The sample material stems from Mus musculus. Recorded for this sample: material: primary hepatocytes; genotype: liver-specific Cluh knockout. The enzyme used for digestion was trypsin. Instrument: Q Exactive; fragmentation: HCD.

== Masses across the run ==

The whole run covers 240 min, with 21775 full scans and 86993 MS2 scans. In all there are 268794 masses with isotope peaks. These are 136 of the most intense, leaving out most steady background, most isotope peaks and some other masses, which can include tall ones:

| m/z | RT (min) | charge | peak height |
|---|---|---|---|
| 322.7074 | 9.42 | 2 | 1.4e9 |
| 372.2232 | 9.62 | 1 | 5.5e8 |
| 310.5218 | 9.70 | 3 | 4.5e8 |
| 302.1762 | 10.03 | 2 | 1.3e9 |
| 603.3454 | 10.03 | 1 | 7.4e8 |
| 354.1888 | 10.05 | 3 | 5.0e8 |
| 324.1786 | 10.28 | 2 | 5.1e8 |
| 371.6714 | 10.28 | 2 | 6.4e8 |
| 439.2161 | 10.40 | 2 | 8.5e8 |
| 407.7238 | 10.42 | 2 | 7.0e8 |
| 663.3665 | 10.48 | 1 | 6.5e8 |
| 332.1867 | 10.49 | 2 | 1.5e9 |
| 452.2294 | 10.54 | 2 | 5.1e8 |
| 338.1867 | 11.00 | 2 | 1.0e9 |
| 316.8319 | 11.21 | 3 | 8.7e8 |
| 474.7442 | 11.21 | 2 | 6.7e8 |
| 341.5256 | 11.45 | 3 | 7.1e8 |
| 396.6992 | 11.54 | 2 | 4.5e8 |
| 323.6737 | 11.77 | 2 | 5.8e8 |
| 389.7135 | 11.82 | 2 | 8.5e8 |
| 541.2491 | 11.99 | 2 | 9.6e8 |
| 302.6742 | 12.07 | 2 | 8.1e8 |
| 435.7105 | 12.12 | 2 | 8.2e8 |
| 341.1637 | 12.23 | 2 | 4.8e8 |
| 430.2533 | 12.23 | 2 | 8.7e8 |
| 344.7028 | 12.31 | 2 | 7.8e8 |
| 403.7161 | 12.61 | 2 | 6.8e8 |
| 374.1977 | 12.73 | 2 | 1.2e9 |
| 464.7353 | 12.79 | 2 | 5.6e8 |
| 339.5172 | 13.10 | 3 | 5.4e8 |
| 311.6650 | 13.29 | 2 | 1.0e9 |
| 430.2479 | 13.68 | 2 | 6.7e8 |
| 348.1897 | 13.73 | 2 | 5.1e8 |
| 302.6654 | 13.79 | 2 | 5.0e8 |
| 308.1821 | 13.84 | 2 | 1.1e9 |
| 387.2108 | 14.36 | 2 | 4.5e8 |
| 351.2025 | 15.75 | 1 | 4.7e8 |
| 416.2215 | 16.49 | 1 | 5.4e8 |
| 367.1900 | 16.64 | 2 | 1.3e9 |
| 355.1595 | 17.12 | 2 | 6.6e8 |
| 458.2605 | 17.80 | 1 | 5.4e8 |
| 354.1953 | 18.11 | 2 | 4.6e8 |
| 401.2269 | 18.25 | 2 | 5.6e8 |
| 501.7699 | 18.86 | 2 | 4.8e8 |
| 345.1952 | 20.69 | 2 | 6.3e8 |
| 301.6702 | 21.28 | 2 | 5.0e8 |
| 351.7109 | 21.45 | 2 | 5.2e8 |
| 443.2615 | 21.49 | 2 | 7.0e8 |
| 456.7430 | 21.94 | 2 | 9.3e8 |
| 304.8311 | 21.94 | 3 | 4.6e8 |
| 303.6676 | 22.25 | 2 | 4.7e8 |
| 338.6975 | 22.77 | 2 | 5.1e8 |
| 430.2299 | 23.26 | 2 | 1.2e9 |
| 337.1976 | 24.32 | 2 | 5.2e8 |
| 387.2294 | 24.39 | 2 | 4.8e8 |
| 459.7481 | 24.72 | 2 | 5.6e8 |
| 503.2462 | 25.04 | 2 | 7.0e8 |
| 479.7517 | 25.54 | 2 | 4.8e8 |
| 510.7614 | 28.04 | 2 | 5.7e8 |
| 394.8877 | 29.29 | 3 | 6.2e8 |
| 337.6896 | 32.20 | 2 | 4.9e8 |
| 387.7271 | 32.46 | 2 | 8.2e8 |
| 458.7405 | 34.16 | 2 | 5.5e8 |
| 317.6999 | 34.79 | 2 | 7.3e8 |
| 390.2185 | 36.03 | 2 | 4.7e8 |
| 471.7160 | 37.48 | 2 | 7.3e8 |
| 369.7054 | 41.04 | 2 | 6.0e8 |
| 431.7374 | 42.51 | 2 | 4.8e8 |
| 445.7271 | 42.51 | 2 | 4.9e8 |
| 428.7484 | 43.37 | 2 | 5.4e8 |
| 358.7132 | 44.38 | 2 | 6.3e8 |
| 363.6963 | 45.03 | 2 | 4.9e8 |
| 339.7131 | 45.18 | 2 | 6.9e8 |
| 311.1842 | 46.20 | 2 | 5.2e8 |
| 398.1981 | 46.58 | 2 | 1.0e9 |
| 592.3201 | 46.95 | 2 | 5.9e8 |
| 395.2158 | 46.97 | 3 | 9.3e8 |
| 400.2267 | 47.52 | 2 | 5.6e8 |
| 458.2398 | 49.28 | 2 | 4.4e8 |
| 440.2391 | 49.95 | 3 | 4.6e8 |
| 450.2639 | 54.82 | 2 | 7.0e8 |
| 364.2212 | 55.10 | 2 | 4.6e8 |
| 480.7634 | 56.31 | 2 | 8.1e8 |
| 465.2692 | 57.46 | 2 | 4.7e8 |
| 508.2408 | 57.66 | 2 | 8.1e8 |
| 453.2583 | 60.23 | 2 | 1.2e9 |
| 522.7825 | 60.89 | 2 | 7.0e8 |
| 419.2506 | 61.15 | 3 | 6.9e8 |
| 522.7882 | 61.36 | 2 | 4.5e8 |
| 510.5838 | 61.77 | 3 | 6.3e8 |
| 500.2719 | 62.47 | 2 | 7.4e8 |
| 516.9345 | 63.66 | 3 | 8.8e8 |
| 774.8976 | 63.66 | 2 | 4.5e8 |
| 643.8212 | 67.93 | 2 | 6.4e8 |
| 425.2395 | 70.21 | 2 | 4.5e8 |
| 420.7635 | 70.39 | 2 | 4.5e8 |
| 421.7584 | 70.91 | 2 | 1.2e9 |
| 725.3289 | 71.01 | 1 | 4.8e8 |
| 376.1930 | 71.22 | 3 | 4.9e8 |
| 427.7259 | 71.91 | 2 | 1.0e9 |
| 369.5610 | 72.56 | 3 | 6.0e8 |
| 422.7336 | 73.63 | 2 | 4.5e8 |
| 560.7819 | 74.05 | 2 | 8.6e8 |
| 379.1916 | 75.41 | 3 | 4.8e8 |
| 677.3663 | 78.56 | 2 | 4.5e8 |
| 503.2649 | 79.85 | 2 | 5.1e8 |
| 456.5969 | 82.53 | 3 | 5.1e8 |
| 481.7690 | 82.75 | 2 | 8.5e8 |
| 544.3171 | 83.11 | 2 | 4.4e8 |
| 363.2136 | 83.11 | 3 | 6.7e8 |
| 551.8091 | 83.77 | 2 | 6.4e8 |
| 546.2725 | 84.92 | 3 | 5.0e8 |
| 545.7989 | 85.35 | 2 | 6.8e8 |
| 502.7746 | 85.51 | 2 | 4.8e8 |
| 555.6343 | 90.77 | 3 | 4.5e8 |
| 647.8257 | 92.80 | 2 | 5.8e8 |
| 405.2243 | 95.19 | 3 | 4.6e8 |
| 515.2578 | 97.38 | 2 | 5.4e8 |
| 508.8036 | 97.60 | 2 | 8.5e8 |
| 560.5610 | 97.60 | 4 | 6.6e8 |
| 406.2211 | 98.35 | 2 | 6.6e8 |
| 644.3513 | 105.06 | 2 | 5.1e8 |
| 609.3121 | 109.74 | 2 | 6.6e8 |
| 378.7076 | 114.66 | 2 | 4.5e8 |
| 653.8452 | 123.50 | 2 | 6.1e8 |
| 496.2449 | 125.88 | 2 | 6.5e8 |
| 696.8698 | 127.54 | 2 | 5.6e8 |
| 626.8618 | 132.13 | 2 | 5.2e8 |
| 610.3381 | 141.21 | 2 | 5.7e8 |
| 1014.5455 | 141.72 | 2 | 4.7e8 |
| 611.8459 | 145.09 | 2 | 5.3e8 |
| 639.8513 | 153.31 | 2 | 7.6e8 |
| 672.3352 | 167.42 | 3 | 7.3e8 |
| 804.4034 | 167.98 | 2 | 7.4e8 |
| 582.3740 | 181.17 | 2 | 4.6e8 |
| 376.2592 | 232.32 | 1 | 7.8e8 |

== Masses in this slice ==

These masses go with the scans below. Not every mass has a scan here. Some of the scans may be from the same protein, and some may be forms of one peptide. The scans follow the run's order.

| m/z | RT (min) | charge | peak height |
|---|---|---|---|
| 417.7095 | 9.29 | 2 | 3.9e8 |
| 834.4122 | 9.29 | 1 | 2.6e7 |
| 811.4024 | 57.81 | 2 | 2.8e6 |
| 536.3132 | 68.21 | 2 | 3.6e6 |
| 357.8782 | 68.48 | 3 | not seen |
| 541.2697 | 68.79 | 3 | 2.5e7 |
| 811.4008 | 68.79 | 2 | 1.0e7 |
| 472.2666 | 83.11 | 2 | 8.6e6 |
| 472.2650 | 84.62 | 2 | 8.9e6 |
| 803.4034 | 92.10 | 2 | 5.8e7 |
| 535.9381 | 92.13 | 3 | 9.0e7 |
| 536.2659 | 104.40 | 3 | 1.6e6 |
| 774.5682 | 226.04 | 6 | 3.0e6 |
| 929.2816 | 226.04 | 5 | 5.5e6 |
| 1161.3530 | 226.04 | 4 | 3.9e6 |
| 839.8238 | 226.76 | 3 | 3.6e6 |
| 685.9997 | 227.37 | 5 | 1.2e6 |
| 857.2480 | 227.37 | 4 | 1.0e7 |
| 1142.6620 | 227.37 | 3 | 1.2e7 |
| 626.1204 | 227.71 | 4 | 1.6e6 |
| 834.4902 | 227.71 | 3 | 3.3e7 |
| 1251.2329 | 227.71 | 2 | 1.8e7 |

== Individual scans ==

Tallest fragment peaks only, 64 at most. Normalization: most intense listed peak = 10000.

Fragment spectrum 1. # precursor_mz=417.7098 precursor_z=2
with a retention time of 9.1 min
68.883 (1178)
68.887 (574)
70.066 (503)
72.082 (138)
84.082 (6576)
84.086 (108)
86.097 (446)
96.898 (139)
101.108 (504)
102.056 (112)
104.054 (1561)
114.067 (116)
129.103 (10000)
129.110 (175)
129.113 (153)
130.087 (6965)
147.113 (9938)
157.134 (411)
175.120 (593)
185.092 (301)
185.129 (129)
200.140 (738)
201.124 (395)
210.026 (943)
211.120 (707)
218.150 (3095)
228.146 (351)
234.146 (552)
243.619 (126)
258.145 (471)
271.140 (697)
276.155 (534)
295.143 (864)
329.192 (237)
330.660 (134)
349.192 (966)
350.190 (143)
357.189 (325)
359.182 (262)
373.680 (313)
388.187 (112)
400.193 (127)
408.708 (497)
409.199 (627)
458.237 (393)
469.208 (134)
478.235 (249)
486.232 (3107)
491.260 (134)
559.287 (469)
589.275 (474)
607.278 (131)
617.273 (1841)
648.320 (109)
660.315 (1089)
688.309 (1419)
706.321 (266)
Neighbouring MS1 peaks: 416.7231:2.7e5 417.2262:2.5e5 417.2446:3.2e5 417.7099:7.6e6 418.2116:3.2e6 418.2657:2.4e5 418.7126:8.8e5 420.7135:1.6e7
Explained peaks:
  147.11 y1 +K
  218.15 y2 +A
  349.19 y3 +M
  478.24 y4 +E
  607.28 y5 +E
  228.15 b2 +AR
  357.19 b3 +E
  486.23 b4 +E
  243.62 b4++
  617.27 b5 +M
  688.31 b6 +A
  129.10 y1-H2O
  130.09 y1-NH3
  200.14 y2-H2O
  201.12 y2-NH3
  373.68 y6-NH3++
  211.12 b2-NH3
  469.21 b4-NH3
  329.19 a3
  458.24 a4
  589.28 a5
  660.32 a6
  408.71 p-H2O++
  409.20 p-NH3++
  84.08 immonium K-NH3
  101.11 immonium K
  102.06 immonium E
  104.05 immonium M
  129.11 immonium R
First choice: AREEMAK (99%)
Protein: Flavin-containing monooxygenase 5 (Fmo5, P97872)

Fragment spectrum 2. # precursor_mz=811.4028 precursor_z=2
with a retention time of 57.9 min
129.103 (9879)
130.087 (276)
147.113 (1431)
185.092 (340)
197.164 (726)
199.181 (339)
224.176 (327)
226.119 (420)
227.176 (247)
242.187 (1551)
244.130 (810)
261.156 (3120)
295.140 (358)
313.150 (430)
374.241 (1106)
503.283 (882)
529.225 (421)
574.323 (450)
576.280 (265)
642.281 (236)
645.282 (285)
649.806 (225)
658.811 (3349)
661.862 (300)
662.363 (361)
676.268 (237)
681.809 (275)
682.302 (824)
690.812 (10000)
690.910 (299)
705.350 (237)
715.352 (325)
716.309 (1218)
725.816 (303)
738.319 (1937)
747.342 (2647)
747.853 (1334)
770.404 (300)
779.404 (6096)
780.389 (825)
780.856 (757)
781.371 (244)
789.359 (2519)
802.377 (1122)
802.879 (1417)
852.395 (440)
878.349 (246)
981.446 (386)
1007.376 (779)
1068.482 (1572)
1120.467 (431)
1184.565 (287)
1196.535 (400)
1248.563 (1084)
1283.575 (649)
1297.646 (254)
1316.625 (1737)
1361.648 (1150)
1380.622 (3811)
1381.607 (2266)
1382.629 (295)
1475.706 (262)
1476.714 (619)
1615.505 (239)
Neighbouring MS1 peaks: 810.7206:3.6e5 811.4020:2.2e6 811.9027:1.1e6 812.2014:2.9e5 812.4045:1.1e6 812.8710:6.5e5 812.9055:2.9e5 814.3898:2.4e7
Explained peaks:
  147.11 y1 +K
  261.16 y2 +N
  374.24 y3 +I
  503.28 y4 +E
  574.32 y5 +A
  705.35 y6 +M
  852.40 y7 +M(ox)
  981.45 y8 +E
  1068.48 y9 +S
  1196.54 y10 +Q
  1283.58 y11 +S
  642.28 y11++
  1380.62 y12 +P
  690.81 y12++
  747.34 y13++ +L
  242.19 b2 +KL
  770.40 b7
  1248.56 b11
  1361.65 b12 +I
  1475.71 b13 +N
  129.10 y1-H2O
  130.09 y1-NH3
  244.13 y2-NH3
  1316.63 y12-CH4SO
  658.81 y12-CH4SO++
  681.81 y12-H2O++
  682.30 y12-NH3++
  715.35 y13-CH4SO++
  224.18 b2-H2O
  1184.57 b11-CH4SO
  1297.65 b12-CH4SO
  779.40 p-CH4SO++
  802.88 p-NH3++
  185.09 int PS
  295.14 int PSQ-H2O
  313.15 int PSQ
  529.23 int PSQSE
First choice: KLPSQSEM(ox)MAEINK (80%); or KLPSQSEMM(ox)AEINK (15%)
Too few site-determining ions to place the modification firmly.
Protein: Flavin-containing monooxygenase 5 (Fmo5, P97872)

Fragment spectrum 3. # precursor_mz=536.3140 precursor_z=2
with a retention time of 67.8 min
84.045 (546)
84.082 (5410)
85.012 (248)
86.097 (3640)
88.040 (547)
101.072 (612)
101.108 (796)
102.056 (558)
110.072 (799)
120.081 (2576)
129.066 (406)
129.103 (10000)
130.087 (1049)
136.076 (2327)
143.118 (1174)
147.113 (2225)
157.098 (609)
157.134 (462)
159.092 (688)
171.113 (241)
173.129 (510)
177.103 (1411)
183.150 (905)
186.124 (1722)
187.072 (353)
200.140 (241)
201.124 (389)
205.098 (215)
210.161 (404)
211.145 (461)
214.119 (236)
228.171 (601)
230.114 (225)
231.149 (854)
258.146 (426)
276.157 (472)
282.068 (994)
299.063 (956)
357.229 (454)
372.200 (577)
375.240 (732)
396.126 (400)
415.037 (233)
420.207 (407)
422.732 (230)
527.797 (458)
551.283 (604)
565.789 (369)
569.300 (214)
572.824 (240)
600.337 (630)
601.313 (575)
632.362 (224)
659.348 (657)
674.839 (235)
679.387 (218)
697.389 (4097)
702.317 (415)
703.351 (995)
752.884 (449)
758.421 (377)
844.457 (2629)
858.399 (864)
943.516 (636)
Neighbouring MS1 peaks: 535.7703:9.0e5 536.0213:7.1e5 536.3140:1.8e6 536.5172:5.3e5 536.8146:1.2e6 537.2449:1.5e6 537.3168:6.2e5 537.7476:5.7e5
Explained peaks:
  147.11 y1 +K
  276.16 y2 +E
  600.34 y5 +PNL
  697.39 y6 +P
  844.46 y7 +F
  422.73 y7++
  228.17 b2 +KV
  375.24 b3 +F
  129.10 y1-H2O
  130.09 y1-NH3
  258.15 y2-H2O
  210.16 b2-H2O
  211.15 b2-NH3
  357.23 b3-H2O
  101.11 a1
  527.80 p-NH3++
  551.28 int PPNLE
  84.05 immonium E-H2O
  84.08 immonium K-NH3
  86.10 immonium L/I
  102.06 immonium E
  120.08 immonium F
First choice: KVFPPNLEK (99%)
Protein: Flavin-containing monooxygenase 5 (Fmo5, P97872)

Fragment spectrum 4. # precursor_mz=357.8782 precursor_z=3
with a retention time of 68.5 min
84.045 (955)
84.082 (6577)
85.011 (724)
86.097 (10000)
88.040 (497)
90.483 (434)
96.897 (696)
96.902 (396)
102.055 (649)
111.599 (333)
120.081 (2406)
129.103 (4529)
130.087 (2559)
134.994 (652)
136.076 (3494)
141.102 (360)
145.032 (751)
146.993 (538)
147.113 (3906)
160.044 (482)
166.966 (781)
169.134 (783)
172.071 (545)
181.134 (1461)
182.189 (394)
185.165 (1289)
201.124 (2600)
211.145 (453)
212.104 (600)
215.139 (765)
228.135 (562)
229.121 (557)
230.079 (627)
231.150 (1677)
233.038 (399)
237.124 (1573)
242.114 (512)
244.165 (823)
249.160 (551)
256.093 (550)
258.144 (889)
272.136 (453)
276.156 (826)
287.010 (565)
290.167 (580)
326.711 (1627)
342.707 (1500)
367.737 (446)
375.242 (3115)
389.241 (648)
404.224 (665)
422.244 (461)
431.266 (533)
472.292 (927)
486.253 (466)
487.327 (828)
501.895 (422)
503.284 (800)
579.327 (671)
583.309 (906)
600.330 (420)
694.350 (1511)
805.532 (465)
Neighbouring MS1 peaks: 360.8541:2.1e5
Same neutral mass as scan 3, in a different charge state. The peaks in common include scan 3's b3, y1, y2 and y5.
Explained peaks:
  147.11 y1 +K
  276.16 y2 +E
  389.24 y3 +L
  503.28 y4 +N
  600.33 y5 +P
  375.24 b3 +KVF
  472.29 b4 +P
  129.10 y1-H2O
  130.09 y1-NH3
  258.14 y2-H2O
  486.25 y4-NH3
  583.31 y5-NH3
  211.15 b2-NH3
  228.14 b4-NH3++
  422.24 int PPNL
  84.05 immonium E-H2O
  84.08 immonium K-NH3
  86.10 immonium L/I
  102.06 immonium E
  120.08 immonium F
First choice: KVFPPNLEK (99%)
Protein: Flavin-containing monooxygenase 5 (Fmo5, P97872)

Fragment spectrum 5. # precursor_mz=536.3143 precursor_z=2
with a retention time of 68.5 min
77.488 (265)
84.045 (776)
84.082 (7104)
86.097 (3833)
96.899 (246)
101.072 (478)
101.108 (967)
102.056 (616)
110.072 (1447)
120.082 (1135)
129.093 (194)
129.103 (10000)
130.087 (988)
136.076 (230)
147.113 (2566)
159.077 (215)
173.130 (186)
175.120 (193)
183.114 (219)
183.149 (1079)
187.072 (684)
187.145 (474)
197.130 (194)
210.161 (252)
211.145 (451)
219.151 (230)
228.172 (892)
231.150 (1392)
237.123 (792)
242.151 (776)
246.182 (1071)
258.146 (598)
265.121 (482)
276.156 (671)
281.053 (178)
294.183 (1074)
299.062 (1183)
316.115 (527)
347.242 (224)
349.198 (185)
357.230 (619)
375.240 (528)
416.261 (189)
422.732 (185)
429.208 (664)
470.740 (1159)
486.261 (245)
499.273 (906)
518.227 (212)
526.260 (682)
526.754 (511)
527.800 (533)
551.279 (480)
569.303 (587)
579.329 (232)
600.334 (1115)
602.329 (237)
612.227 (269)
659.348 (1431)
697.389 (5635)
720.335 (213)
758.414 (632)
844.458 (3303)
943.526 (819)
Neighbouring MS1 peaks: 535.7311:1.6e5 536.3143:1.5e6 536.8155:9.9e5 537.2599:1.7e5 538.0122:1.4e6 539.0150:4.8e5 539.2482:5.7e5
Same precursor as scan 3. Shared peaks include that scan's b2, b3, y1, y2, y5, y6, y7 and y7++.
Explained peaks:
  147.11 y1 +K
  276.16 y2 +E
  600.33 y5 +PNL
  697.39 y6 +P
  349.20 y6++
  844.46 y7 +F
  422.73 y7++
  943.53 y8 +V
  228.17 b2 +KV
  375.24 b3 +F
  129.10 y1-H2O
  130.09 y1-NH3
  258.15 y2-H2O
  486.26 y4-NH3
  210.16 b2-H2O
  211.15 b2-NH3
  357.23 b3-H2O
  101.11 a1
  347.24 a3
  527.80 p-NH3++
  551.28 int PPNLE
  84.05 immonium E-H2O
  84.08 immonium K-NH3
  86.10 immonium L/I
  102.06 immonium E
  120.08 immonium F
First choice: KVFPPNLEK (99%)
Protein: Flavin-containing monooxygenase 5 (Fmo5, P97872)

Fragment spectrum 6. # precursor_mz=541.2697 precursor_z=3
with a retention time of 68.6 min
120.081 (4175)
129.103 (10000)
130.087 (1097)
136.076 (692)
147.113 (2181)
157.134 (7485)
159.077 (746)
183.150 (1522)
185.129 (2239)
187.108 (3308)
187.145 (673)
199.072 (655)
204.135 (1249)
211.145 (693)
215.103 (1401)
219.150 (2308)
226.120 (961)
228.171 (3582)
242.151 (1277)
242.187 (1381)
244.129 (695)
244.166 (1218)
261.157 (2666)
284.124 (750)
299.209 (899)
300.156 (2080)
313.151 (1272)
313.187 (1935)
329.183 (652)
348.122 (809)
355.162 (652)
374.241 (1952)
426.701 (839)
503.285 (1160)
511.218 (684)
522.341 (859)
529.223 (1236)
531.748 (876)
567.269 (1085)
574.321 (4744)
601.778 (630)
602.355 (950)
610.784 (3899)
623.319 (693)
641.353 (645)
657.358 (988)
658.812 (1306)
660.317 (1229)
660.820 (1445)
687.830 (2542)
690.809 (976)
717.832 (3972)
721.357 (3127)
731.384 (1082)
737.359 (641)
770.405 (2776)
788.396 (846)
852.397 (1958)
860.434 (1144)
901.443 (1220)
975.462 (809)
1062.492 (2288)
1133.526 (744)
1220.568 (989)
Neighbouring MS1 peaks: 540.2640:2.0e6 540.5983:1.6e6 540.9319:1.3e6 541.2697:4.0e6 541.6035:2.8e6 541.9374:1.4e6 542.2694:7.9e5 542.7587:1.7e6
Explained peaks:
  147.11 y1 +K
  261.16 y2 +N
  374.24 y3 +I
  503.29 y4 +E
  574.32 y5 +A
  721.36 y6 +M(ox)
  852.40 y7 +M
  426.70 y7++
  690.81 y12++
  242.19 b2 +KL
  770.41 b7
  901.44 b8 +M
  129.10 y1-H2O
  130.09 y1-NH3
  244.13 y2-NH3
  657.36 y6-CH4SO
  788.40 y7-CH4SO
  658.81 y12-CH4SO++
  313.15 int PSQ
  348.12 int SEM
  529.22 int PSQSE
First choice: KLPSQSEMM(ox)AEINK (99%)
Protein: Flavin-containing monooxygenase 5 (Fmo5, P97872)
Probable co-eluting peptide: ALDVSASDEEMARPK (3+), giving b2 185.13, y2 244.17, b3 300.16, y6 731.38, y7 860.43, y8 975.46, y9 1062.49, y10 1133.53, y11 1220.57

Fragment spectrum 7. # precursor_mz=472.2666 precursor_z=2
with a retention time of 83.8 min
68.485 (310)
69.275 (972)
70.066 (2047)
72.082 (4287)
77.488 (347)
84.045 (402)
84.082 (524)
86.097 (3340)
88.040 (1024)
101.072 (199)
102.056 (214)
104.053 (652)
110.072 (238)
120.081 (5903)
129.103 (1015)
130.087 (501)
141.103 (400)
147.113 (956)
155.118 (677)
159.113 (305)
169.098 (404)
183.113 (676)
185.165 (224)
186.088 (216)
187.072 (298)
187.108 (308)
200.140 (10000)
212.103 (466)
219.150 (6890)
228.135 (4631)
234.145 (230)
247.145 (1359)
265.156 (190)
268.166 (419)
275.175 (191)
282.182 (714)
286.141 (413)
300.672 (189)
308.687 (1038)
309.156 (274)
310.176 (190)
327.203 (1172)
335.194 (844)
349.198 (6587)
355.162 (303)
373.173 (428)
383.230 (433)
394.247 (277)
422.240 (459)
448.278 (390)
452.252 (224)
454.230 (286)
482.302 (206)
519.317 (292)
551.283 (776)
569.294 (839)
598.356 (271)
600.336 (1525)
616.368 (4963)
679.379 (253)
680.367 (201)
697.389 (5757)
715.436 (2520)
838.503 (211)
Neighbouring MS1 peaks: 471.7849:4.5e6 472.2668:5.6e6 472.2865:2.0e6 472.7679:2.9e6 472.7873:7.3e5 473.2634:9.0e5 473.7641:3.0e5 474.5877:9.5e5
Explained peaks: -
First choice: no confident match

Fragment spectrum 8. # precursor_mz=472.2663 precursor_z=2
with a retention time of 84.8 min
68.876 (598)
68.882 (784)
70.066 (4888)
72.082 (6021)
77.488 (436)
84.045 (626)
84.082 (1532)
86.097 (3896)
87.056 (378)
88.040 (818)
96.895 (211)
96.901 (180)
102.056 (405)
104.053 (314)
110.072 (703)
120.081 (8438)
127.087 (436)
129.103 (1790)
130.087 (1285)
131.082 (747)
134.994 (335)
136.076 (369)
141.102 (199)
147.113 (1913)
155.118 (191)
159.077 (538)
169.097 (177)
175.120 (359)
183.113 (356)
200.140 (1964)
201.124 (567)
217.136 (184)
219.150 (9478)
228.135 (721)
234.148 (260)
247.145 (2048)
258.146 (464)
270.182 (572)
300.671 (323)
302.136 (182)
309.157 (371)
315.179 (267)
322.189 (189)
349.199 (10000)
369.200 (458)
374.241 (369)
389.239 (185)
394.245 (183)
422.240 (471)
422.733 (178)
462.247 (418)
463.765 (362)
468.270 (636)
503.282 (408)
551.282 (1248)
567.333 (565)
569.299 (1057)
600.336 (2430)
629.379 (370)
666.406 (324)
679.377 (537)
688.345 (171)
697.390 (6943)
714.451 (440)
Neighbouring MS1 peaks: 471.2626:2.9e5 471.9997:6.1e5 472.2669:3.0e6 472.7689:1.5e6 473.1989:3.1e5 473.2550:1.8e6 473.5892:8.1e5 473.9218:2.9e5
Against scan 4, the neutral mass is about 128.09 Da lighter. Shared peaks include that scan's y1, y3, y4 and y5. Shifted by that mass: that scan's b3 to 247.15 (b2 here).
Explained peaks:
  147.11 y1 +K
  389.24 y3 +LE
  503.28 y4 +N
  600.34 y5 +P
  300.67 y5++
  697.39 y6 +P
  349.20 y6++
  422.73 y7++ +F
  247.15 b2 +VF
  129.10 y1-H2O
  130.09 y1-NH3
  258.15 y2-H2O
  679.38 y6-H2O
  219.15 a2
  200.14 int NL-CO
  228.14 int NL
  309.16 int PPN
  422.24 int PPNL
  551.28 int PPNLE
  70.07 immonium P
  72.08 immonium V
  84.05 immonium E-H2O
  84.08 immonium K-NH3
  86.10 immonium L/I
  87.06 immonium N
  102.06 immonium E
  120.08 immonium F
First choice: VFPPNLEK (99%)
Protein: Flavin-containing monooxygenase 5 (Fmo5, P97872)

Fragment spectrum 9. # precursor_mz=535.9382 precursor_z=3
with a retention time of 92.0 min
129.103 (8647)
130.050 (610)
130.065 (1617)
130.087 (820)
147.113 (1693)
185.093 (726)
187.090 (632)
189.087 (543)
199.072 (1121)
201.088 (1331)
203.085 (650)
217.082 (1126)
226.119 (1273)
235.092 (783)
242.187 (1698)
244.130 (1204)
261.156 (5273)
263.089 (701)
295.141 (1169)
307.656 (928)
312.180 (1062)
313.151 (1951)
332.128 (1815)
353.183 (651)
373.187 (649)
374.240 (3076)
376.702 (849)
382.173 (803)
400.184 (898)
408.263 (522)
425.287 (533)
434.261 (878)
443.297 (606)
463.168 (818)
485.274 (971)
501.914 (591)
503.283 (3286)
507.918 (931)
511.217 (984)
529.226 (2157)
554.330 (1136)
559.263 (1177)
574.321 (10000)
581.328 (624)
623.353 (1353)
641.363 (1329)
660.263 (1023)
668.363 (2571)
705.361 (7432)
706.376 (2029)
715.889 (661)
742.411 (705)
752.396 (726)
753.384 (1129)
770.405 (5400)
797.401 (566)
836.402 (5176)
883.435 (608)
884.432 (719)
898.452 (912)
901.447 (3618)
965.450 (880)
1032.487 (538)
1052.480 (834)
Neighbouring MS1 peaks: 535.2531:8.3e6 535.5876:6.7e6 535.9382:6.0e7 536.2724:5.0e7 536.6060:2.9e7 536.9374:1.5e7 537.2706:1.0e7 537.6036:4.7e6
Compared with scan 6, this peptide measures about 15.99 Da lighter. Shared peaks include that scan's b2, b7, b8, y1, y2, y3, y4 and y5. Shifted by that mass: scan 6's y6 to 705.36, y7 to 836.40.
Explained peaks:
  147.11 y1 +K
  261.16 y2 +N
  374.24 y3 +I
  503.28 y4 +E
  574.32 y5 +A
  705.36 y6 +M
  353.18 y6++
  836.40 y7 +M
  965.45 y8 +E
  1052.48 y9 +S
  242.19 b2 +KL
  554.33 b5 +PSQ
  641.36 b6 +S
  770.41 b7 +E
  901.45 b8 +M
  1032.49 b9 +M
  129.10 y1-H2O
  130.09 y1-NH3
  244.13 y2-NH3
  485.27 y4-H2O
  408.26 b4-H2O
  623.35 b6-H2O
  312.18 b6-H2O++
  752.40 b7-H2O
  753.38 b7-NH3
  376.70 b7-H2O++
  883.44 b8-H2O
  742.41 a7
  185.09 int PS
  189.09 int SE-CO
  199.07 int SE-H2O
  201.09 int AE
  203.09 int MA
  217.08 int SE
  235.09 int MM-CO
  263.09 int MM
  295.14 int PSQ-H2O
  313.15 int PSQ
  332.13 int MAE
  400.18 int PSQS
  463.17 int EMMA
  529.23 int PSQSE
  660.26 int PSQSEM
First choice: KLPSQSEMMAEINK (99%)
Protein: Flavin-containing monooxygenase 5 (Fmo5, P97872)

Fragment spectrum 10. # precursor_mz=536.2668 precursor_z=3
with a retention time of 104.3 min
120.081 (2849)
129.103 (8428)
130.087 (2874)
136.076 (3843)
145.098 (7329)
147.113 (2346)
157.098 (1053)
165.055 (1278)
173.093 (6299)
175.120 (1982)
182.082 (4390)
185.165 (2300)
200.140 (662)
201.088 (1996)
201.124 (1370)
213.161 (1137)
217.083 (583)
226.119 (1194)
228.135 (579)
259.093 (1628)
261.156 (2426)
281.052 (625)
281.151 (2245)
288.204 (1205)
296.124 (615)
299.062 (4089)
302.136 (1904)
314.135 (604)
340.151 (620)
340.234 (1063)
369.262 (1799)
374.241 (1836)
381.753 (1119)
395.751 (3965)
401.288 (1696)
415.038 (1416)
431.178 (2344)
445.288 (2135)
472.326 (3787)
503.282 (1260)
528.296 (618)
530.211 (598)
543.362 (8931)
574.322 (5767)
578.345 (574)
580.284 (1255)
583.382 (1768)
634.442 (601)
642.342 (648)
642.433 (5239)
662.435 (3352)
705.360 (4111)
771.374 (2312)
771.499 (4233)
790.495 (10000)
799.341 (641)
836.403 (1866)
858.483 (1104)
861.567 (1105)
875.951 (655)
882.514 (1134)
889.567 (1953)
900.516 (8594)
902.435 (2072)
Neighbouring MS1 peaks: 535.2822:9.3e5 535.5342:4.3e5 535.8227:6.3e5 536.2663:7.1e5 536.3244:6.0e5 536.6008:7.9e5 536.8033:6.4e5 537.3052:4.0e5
Compared with scan 9, this peptide measures about 0.99 Da heavier. Recurring here: scan 9's y1, y2, y3, y4, y5, y6 and y7. Shifted by that mass: scan 9's b6 to 642.34, b8 to 902.44.
Explained peaks:
  147.11 y1 +K
  261.16 y2 +N
  374.24 y3 +I
  503.28 y4 +E
  574.32 y5 +A
  705.36 y6 +M
  836.40 y7 +M
  642.34 b6
  902.44 b8 +EM
  129.10 y1-H2O
  130.09 y1-NH3
First choice: KLPSQ(deam)SEMMAEINK (90%)
Protein: Flavin-containing monooxygenase 5 (Fmo5, P97872)

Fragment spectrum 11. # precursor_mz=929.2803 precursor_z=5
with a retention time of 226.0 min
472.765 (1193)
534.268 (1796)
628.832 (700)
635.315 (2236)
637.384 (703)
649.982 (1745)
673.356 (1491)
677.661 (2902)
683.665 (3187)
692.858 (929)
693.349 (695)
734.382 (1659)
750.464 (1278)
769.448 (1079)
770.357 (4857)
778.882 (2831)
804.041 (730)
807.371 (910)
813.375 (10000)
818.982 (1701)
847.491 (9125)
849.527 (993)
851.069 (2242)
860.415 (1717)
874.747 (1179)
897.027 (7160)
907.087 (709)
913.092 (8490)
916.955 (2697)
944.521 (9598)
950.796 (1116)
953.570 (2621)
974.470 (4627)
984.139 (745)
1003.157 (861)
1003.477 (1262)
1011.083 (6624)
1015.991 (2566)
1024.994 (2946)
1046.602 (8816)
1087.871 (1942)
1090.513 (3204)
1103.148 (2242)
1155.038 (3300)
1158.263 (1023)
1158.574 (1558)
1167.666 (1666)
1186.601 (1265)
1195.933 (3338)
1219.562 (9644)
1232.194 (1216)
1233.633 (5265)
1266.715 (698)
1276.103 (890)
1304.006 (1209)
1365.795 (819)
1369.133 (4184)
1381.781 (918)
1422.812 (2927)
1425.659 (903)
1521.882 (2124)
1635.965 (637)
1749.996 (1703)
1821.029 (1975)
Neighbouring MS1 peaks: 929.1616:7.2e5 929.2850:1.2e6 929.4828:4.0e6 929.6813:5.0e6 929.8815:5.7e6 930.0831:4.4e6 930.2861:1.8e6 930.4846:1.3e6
Explained peaks:
  635.32 y5
  734.38 y6 +V
  944.52 y8 +PL
  472.77 y8++
  1381.78 y12
  769.45 y13++ +R
  818.98 y14++ +V
  847.49 y15++ +G
  897.03 y16++ +V
  953.57 y17++ +L
  1011.08 y18++ +D
  1046.60 y19++ +A
  1103.15 y20++ +I
  1167.67 y21++ +E
  1232.19 y22++ +E
  534.27 b4
  628.83 b10++
  692.86 b11++ +Q
  778.88 b13++ +GD
  860.42 b14++ +Y
  916.96 b15++ +I
  974.47 b16++ +D
  649.98 b16+++
  1024.99 b17++ +T
  683.67 b17+++
  1090.51 b18++ +M
  1155.04 b19++ +E
  770.36 b19+++
  1219.56 b20++ +E
  813.38 b20+++
  1276.10 b21++ +I
  851.07 b21+++
  874.75 b22+++ +A
  1369.13 b23++ +D
  913.09 b23+++
  1087.87 b28+++
  1195.93 b31+++ +PNI
  1233.63 b32+++ +L
  1266.72 y11-H2O
  1015.99 b17-H2O++
  673.36 int PLVFTD
First choice: RYVDSQRHTIQGDYIDTMEEIADLVGVRPNILPLVFTDPR (99%)
Protein: Flavin-containing monooxygenase 5 (Fmo5, P97872)

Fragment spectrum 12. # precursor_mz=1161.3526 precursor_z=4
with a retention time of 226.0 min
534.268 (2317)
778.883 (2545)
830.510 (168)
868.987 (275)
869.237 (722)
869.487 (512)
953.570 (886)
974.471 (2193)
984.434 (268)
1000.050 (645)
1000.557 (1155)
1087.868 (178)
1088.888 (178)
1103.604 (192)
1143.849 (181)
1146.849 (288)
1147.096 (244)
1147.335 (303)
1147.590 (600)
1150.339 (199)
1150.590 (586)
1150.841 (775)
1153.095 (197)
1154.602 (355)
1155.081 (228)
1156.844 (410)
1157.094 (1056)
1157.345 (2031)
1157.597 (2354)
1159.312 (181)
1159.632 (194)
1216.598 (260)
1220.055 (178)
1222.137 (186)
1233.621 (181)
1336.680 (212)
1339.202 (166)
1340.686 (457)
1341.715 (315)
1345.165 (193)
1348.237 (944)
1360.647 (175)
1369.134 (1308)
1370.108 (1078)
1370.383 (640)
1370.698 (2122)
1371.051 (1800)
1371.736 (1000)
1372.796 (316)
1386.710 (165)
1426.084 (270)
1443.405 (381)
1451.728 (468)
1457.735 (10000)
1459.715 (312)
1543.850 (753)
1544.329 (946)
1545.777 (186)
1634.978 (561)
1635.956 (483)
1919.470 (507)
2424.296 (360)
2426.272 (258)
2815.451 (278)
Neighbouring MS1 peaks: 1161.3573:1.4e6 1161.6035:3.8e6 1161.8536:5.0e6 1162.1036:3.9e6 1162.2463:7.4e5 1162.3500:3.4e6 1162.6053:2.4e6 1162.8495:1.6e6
The same neutral mass as scan 11, at another charge and at about the same time. Recurring here: that scan's b4, b13++, b16++, b23++, b28+++, b32+++ and y17++.
Explained peaks:
  953.57 y17++
  1348.24 y24++
  1370.38 y36+++
  534.27 b4
  778.88 b13++
  974.47 b16++ +YID
  1369.13 b23++
  1087.87 b28+++
  1233.62 b32+++
  1336.68 b35+++ +PLV
  1457.74 b38+++ +FTD
  1339.20 y24-H2O++
  1156.84 p-H2O++++
  1157.09 p-NH3++++
  1157.35 p-NH3++++ M+1
  1157.60 p-NH3++++ M+2
First choice: RYVDSQRHTIQGDYIDTMEEIADLVGVRPNILPLVFTDPR (60%); or another sequence or form (40%)
Protein: Flavin-containing monooxygenase 5 (Fmo5, P97872), if the peptide is right

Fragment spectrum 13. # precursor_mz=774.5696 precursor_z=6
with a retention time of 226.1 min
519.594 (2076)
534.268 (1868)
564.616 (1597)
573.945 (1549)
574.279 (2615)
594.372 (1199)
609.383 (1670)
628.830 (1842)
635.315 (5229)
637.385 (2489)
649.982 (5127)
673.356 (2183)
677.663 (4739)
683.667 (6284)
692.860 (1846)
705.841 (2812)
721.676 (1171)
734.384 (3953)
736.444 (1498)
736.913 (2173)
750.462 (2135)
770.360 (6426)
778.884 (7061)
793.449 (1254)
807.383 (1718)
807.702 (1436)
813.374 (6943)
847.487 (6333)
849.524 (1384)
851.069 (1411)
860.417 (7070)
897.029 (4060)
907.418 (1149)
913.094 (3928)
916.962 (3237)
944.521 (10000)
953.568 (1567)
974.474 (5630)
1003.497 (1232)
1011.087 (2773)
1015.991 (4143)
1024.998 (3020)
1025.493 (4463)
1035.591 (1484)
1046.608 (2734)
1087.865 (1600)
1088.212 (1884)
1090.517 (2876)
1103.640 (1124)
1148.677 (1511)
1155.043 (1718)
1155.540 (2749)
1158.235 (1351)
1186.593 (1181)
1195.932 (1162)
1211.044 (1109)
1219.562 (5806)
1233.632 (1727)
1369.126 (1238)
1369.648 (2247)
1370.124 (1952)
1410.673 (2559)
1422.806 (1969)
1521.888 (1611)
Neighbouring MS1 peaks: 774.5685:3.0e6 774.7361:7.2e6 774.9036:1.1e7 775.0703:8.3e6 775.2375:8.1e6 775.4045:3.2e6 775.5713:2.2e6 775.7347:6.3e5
Same neutral mass as scan 11, at another charge and at about the same time. Shared peaks include that scan's y5, y6, y8, y15++, y16++, y17++, y18++ and y19++.
Explained peaks:
  635.32 y5
  734.38 y6 +V
  944.52 y8 +PL
  847.49 y15++
  897.03 y16++ +V
  953.57 y17++ +L
  1011.09 y18++ +D
  1046.61 y19++ +A
  534.27 b4
  628.83 b10++
  692.86 b11++ +Q
  778.88 b13++ +GD
  519.59 b13+++
  860.42 b14++ +Y
  573.95 b14+++
  916.96 b15++ +I
  974.47 b16++ +D
  649.98 b16+++
  1025.00 b17++ +T
  683.67 b17+++
  1090.52 b18++ +M
  1155.04 b19++ +E
  770.36 b19+++
  1219.56 b20++ +E
  813.37 b20+++
  851.07 b21+++ +I
  1369.13 b23++ +AD
  913.09 b23+++
  1087.87 b28+++
  1158.24 b30+++ +PN
  1195.93 b31+++ +I
  1233.63 b32+++ +L
  1025.49 b8-NH3
  1015.99 b17-H2O++
  1211.04 b20-NH3++
  673.36 int PLVFTD
  574.28 b14+++ M+1
  1155.54 b19++ M+1
First choice: RYVDSQRHTIQGDYIDTMEEIADLVGVRPNILPLVFTDPR (99%)
Protein: Flavin-containing monooxygenase 5 (Fmo5, P97872)

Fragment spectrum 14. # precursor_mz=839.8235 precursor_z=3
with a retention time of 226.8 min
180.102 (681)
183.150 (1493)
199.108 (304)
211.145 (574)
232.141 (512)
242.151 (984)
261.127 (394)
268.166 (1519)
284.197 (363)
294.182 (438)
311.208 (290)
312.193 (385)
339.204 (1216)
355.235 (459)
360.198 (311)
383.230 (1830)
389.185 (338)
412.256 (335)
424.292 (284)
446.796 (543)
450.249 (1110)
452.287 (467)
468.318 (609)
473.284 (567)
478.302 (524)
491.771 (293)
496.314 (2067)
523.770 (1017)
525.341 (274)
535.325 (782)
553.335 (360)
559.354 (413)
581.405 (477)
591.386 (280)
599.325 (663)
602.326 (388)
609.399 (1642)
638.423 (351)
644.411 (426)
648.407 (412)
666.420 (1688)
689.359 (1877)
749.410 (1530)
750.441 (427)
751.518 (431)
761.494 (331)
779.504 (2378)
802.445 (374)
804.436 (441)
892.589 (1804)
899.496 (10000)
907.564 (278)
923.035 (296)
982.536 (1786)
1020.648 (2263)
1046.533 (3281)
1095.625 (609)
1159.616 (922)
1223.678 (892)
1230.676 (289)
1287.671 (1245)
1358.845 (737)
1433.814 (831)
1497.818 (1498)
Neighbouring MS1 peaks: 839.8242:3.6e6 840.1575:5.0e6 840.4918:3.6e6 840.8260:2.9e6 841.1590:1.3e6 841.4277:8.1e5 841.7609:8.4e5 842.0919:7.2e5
Explained peaks:
  232.14 y2 +GR
  360.20 y3 +Q
  473.28 y4 +L
  602.33 y5 +E
  689.36 y6 +S
  802.45 y7 +I
  899.50 y8 +P
  450.25 y8++
  1046.53 y9 +M(ox)
  523.77 y9++
  1159.62 y10 +I
  1287.67 y12 +GA
  1497.82 y14 +PL
  749.41 y14++
  199.11 b2 +PT
  312.19 b3 +L
  383.23 b4 +A
  496.31 b5 +I
  609.40 b6 +I
  666.42 b7 +G
  779.50 b8 +L
  892.59 b9 +I
  1020.65 b10 +Q
  1358.85 b14
  982.54 y9-CH4SO
  491.77 y9-CH4SO++
  1095.63 y10-CH4SO
  1223.68 y12-CH4SO
  1433.81 y14-CH4SO
  804.44 y15-H2O++
  294.18 b3-H2O
  478.30 b5-H2O
  591.39 b6-H2O
  648.41 b7-H2O
  761.49 b8-H2O
  284.20 a3
  355.24 a4
  468.32 a5
  581.41 a6
  638.42 a7
  183.15 int PL-CO
  211.15 int PL
  242.15 int IQ
  261.13 int IM(ox)
  268.17 int PLG
  339.20 int IQP
  389.19 int GAIM(ox)
  412.26 int GLIQ
  452.29 int LIQP
  599.33 int PLGAIM(ox)
First choice: PTLAIIGLIQPLGAIM(ox)PISELQGR (99%)
Protein: Flavin-containing monooxygenase 5 (Fmo5, P97872)

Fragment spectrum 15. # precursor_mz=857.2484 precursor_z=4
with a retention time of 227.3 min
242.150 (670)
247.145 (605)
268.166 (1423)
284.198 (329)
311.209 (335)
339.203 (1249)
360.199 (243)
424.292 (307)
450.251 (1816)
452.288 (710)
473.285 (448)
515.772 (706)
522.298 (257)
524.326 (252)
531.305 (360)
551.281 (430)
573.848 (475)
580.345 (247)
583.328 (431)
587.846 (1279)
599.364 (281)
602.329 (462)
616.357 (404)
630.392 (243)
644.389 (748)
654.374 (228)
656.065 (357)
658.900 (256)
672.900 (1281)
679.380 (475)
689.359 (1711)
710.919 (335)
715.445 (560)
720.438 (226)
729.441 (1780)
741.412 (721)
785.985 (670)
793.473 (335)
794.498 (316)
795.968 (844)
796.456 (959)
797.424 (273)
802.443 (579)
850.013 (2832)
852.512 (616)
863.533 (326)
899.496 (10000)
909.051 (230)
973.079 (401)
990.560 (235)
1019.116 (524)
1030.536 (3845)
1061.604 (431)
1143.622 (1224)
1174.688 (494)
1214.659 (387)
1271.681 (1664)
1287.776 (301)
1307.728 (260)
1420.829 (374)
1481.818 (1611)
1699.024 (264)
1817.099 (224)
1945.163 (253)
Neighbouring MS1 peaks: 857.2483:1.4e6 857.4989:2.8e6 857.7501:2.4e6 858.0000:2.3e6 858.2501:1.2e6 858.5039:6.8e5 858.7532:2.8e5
Against scan 14, this peptide measures about 908.52 Da heavier. Shared peaks include scan 14's y3, y4, y5, y6, y7, y8 and y8++.
Explained peaks:
  360.20 y3 +QGR
  473.29 y4 +L
  602.33 y5 +E
  689.36 y6 +S
  802.44 y7 +I
  899.50 y8 +P
  450.25 y8++
  1030.54 y9 +M
  515.77 y9++
  1143.62 y10 +I
  1214.66 y11 +A
  1271.68 y12 +G
  1481.82 y14 +PL
  741.41 y14++
  247.15 b2 +VF
  797.42 b7
  1307.73 b12
  654.37 b12++
  1420.83 b13 +I
  710.92 b13++
  795.97 b15++ +IG
  852.51 b16++ +L
  1817.10 b17 +I
  909.05 b17++
  1945.16 b18 +Q
  973.08 b18++
  242.15 int IQ
  268.17 int PLG
  284.20 int IIG
  339.20 int IQP
  452.29 int LIQP
  551.28 int PPNLE
  583.33 int PLGAIM
  679.38 int PPNLEK
First choice: VFPPNLEKPTLAIIGLIQPLGAIMPISELQGR (99%)
Protein: Flavin-containing monooxygenase 5 (Fmo5, P97872)

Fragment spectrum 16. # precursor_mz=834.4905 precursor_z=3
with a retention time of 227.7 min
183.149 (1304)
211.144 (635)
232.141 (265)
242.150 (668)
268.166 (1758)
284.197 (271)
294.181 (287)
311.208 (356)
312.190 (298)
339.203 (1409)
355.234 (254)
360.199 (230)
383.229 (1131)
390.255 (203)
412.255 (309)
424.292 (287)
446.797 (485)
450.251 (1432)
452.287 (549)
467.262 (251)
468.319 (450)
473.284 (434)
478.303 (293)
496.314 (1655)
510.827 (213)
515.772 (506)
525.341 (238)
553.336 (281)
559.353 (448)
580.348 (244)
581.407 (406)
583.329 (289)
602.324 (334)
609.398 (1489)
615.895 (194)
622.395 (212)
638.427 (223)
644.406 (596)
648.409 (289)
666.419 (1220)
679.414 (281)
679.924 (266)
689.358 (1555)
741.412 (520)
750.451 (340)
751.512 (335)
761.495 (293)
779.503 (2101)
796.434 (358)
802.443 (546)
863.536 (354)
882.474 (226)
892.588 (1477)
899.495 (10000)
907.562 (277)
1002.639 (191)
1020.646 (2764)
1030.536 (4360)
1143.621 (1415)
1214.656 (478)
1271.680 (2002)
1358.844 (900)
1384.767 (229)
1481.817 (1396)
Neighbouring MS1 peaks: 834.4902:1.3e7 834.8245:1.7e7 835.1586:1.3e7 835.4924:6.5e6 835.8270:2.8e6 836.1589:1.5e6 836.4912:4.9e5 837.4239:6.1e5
Relative to scan 14, the neutral mass is about 16.00 Da lighter. Recurring here: that scan's y2, y3, y4, y5, y6, y7, y8 and y8++. Moved by the same mass, divided by the ion's charge: that scan's y9 to 1030.54, y9++ to 515.77, y10 to 1143.62, y12 to 1271.68, y14 to 1481.82.
Explained peaks:
  232.14 y2 +GR
  360.20 y3 +Q
  473.28 y4 +L
  602.32 y5 +E
  689.36 y6 +S
  802.44 y7 +I
  899.50 y8 +P
  450.25 y8++
  1030.54 y9 +M
  515.77 y9++
  1143.62 y10 +I
  1214.66 y11 +A
  1271.68 y12 +G
  1384.77 y13 +L
  1481.82 y14 +P
  741.41 y14++
  312.19 b3 +PTL
  383.23 b4 +A
  496.31 b5 +I
  609.40 b6 +I
  666.42 b7 +G
  779.50 b8 +L
  892.59 b9 +I
  1020.65 b10 +Q
  1358.84 b14
  882.47 y8-NH3
  796.43 y15-H2O++
  294.18 b3-H2O
  478.30 b5-H2O
  648.41 b7-H2O
  761.50 b8-H2O
  1002.64 b10-H2O
  284.20 a3
  355.23 a4
  468.32 a5
  581.41 a6
  638.43 a7
  751.51 a8
  183.15 int PL-CO
  211.14 int PL
  242.15 int IQ
  268.17 int PLG
  339.20 int IQP
  412.26 int GLIQ
  452.29 int LIQP
  583.33 int PLGAIM
First choice: PTLAIIGLIQPLGAIMPISELQGR (99%)
Protein: Flavin-containing monooxygenase 5 (Fmo5, P97872)

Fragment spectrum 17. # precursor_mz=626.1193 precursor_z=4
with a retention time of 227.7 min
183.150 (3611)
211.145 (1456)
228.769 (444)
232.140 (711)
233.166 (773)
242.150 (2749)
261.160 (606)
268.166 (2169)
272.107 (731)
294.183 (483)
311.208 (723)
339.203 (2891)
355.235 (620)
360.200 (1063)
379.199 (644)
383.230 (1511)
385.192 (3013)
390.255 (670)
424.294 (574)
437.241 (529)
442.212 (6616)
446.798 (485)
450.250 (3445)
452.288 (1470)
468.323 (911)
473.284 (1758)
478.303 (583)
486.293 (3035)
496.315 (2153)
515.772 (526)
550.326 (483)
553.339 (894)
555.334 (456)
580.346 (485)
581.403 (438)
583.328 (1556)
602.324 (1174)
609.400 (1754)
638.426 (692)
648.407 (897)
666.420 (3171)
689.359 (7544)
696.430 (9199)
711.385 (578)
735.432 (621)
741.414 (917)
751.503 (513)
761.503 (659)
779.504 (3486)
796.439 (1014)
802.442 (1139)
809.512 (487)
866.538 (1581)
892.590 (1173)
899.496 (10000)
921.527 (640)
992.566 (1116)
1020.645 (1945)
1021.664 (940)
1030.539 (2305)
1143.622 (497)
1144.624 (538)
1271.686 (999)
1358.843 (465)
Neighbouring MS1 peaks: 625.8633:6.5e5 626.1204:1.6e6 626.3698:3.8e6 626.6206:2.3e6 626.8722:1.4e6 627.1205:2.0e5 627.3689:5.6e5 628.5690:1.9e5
The same neutral mass as scan 16, in a different charge state and at about the same time. Shared peaks include that scan's y7, y8, y8++, y9, y9++, y10, y12 and y14++.
Explained peaks:
  232.14 y2 +GR
  360.20 y3 +Q
  473.28 y4 +L
  602.32 y5 +E
  689.36 y6 +S
  802.44 y7 +I
  899.50 y8 +P
  450.25 y8++
  1030.54 y9 +M
  515.77 y9++
  1143.62 y10 +I
  1271.69 y12 +GA
  741.41 y14++ +PL
  383.23 b4
  496.32 b5 +I
  609.40 b6 +I
  666.42 b7 +G
  779.50 b8 +L
  892.59 b9 +I
  1020.65 b10 +Q
  1358.84 b14
  796.44 y15-H2O++
  294.18 b3-H2O
  478.30 b5-H2O
  648.41 b7-H2O
  355.24 a4
  468.32 a5
  581.40 a6
  638.43 a7
  183.15 int PL-CO
  211.15 int PL
  242.15 int IQ
  268.17 int PLG
  339.20 int IQP
  452.29 int LIQP
  583.33 int PLGAIM
  1144.62 y10 M+1
First choice: PTLAIIGLIQPLGAIMPISELQGR (99%)
Protein: Flavin-containing monooxygenase 5 (Fmo5, P97872)

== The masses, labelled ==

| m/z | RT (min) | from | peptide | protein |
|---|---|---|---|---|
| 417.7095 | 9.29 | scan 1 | AREEMAK | Fmo5 |
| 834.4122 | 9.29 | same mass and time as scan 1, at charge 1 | AREEMAK | Fmo5 |
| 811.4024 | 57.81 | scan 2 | KLPSQSEM(ox)MAEINK (site uncertain) | Fmo5 |
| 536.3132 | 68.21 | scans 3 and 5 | KVFPPNLEK | Fmo5 |
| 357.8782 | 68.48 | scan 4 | KVFPPNLEK | Fmo5 |
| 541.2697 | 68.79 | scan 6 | KLPSQSEMM(ox)AEINK | Fmo5 |
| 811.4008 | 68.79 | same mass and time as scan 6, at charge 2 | KLPSQSEMM(ox)AEINK | Fmo5 |
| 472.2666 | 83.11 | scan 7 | unknown | - |
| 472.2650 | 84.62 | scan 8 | VFPPNLEK | Fmo5 |
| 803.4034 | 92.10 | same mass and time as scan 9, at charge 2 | KLPSQSEMMAEINK | Fmo5 |
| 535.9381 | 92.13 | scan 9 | KLPSQSEMMAEINK | Fmo5 |
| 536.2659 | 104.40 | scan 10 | KLPSQ(deam)SEMMAEINK | Fmo5 |
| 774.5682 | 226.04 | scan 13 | RYVDSQRHTIQGDYIDTMEEIADLVGVRPNILPLVFTDPR | Fmo5 |
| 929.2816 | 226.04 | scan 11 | RYVDSQRHTIQGDYIDTMEEIADLVGVRPNILPLVFTDPR | Fmo5 |
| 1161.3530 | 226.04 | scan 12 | RYVDSQRHTIQGDYIDTMEEIADLVGVRPNILPLVFTDPR (uncertain) | Fmo5, if the peptide is right |
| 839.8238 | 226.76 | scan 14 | PTLAIIGLIQPLGAIM(ox)PISELQGR | Fmo5 |
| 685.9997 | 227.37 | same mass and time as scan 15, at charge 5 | VFPPNLEKPTLAIIGLIQPLGAIMPISELQGR | Fmo5 |
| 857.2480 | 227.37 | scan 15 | VFPPNLEKPTLAIIGLIQPLGAIMPISELQGR | Fmo5 |
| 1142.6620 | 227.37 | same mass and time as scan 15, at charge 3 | VFPPNLEKPTLAIIGLIQPLGAIMPISELQGR | Fmo5 |
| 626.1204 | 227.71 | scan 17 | PTLAIIGLIQPLGAIMPISELQGR | Fmo5 |
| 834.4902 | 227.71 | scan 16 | PTLAIIGLIQPLGAIMPISELQGR | Fmo5 |
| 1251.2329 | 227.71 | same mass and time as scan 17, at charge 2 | PTLAIIGLIQPLGAIMPISELQGR | Fmo5 |

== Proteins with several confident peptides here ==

- Scans 1, 2, 3, 4, 5, 6, 8, 9, 10, 11, 13, 14, 15, 16 and 17: 7 peptides of Flavin-containing monooxygenase 5 (Fmo5, P97872). These scans cover residues 355-387 and 398-458 of its 533 residues. Scan 12 may belong here too.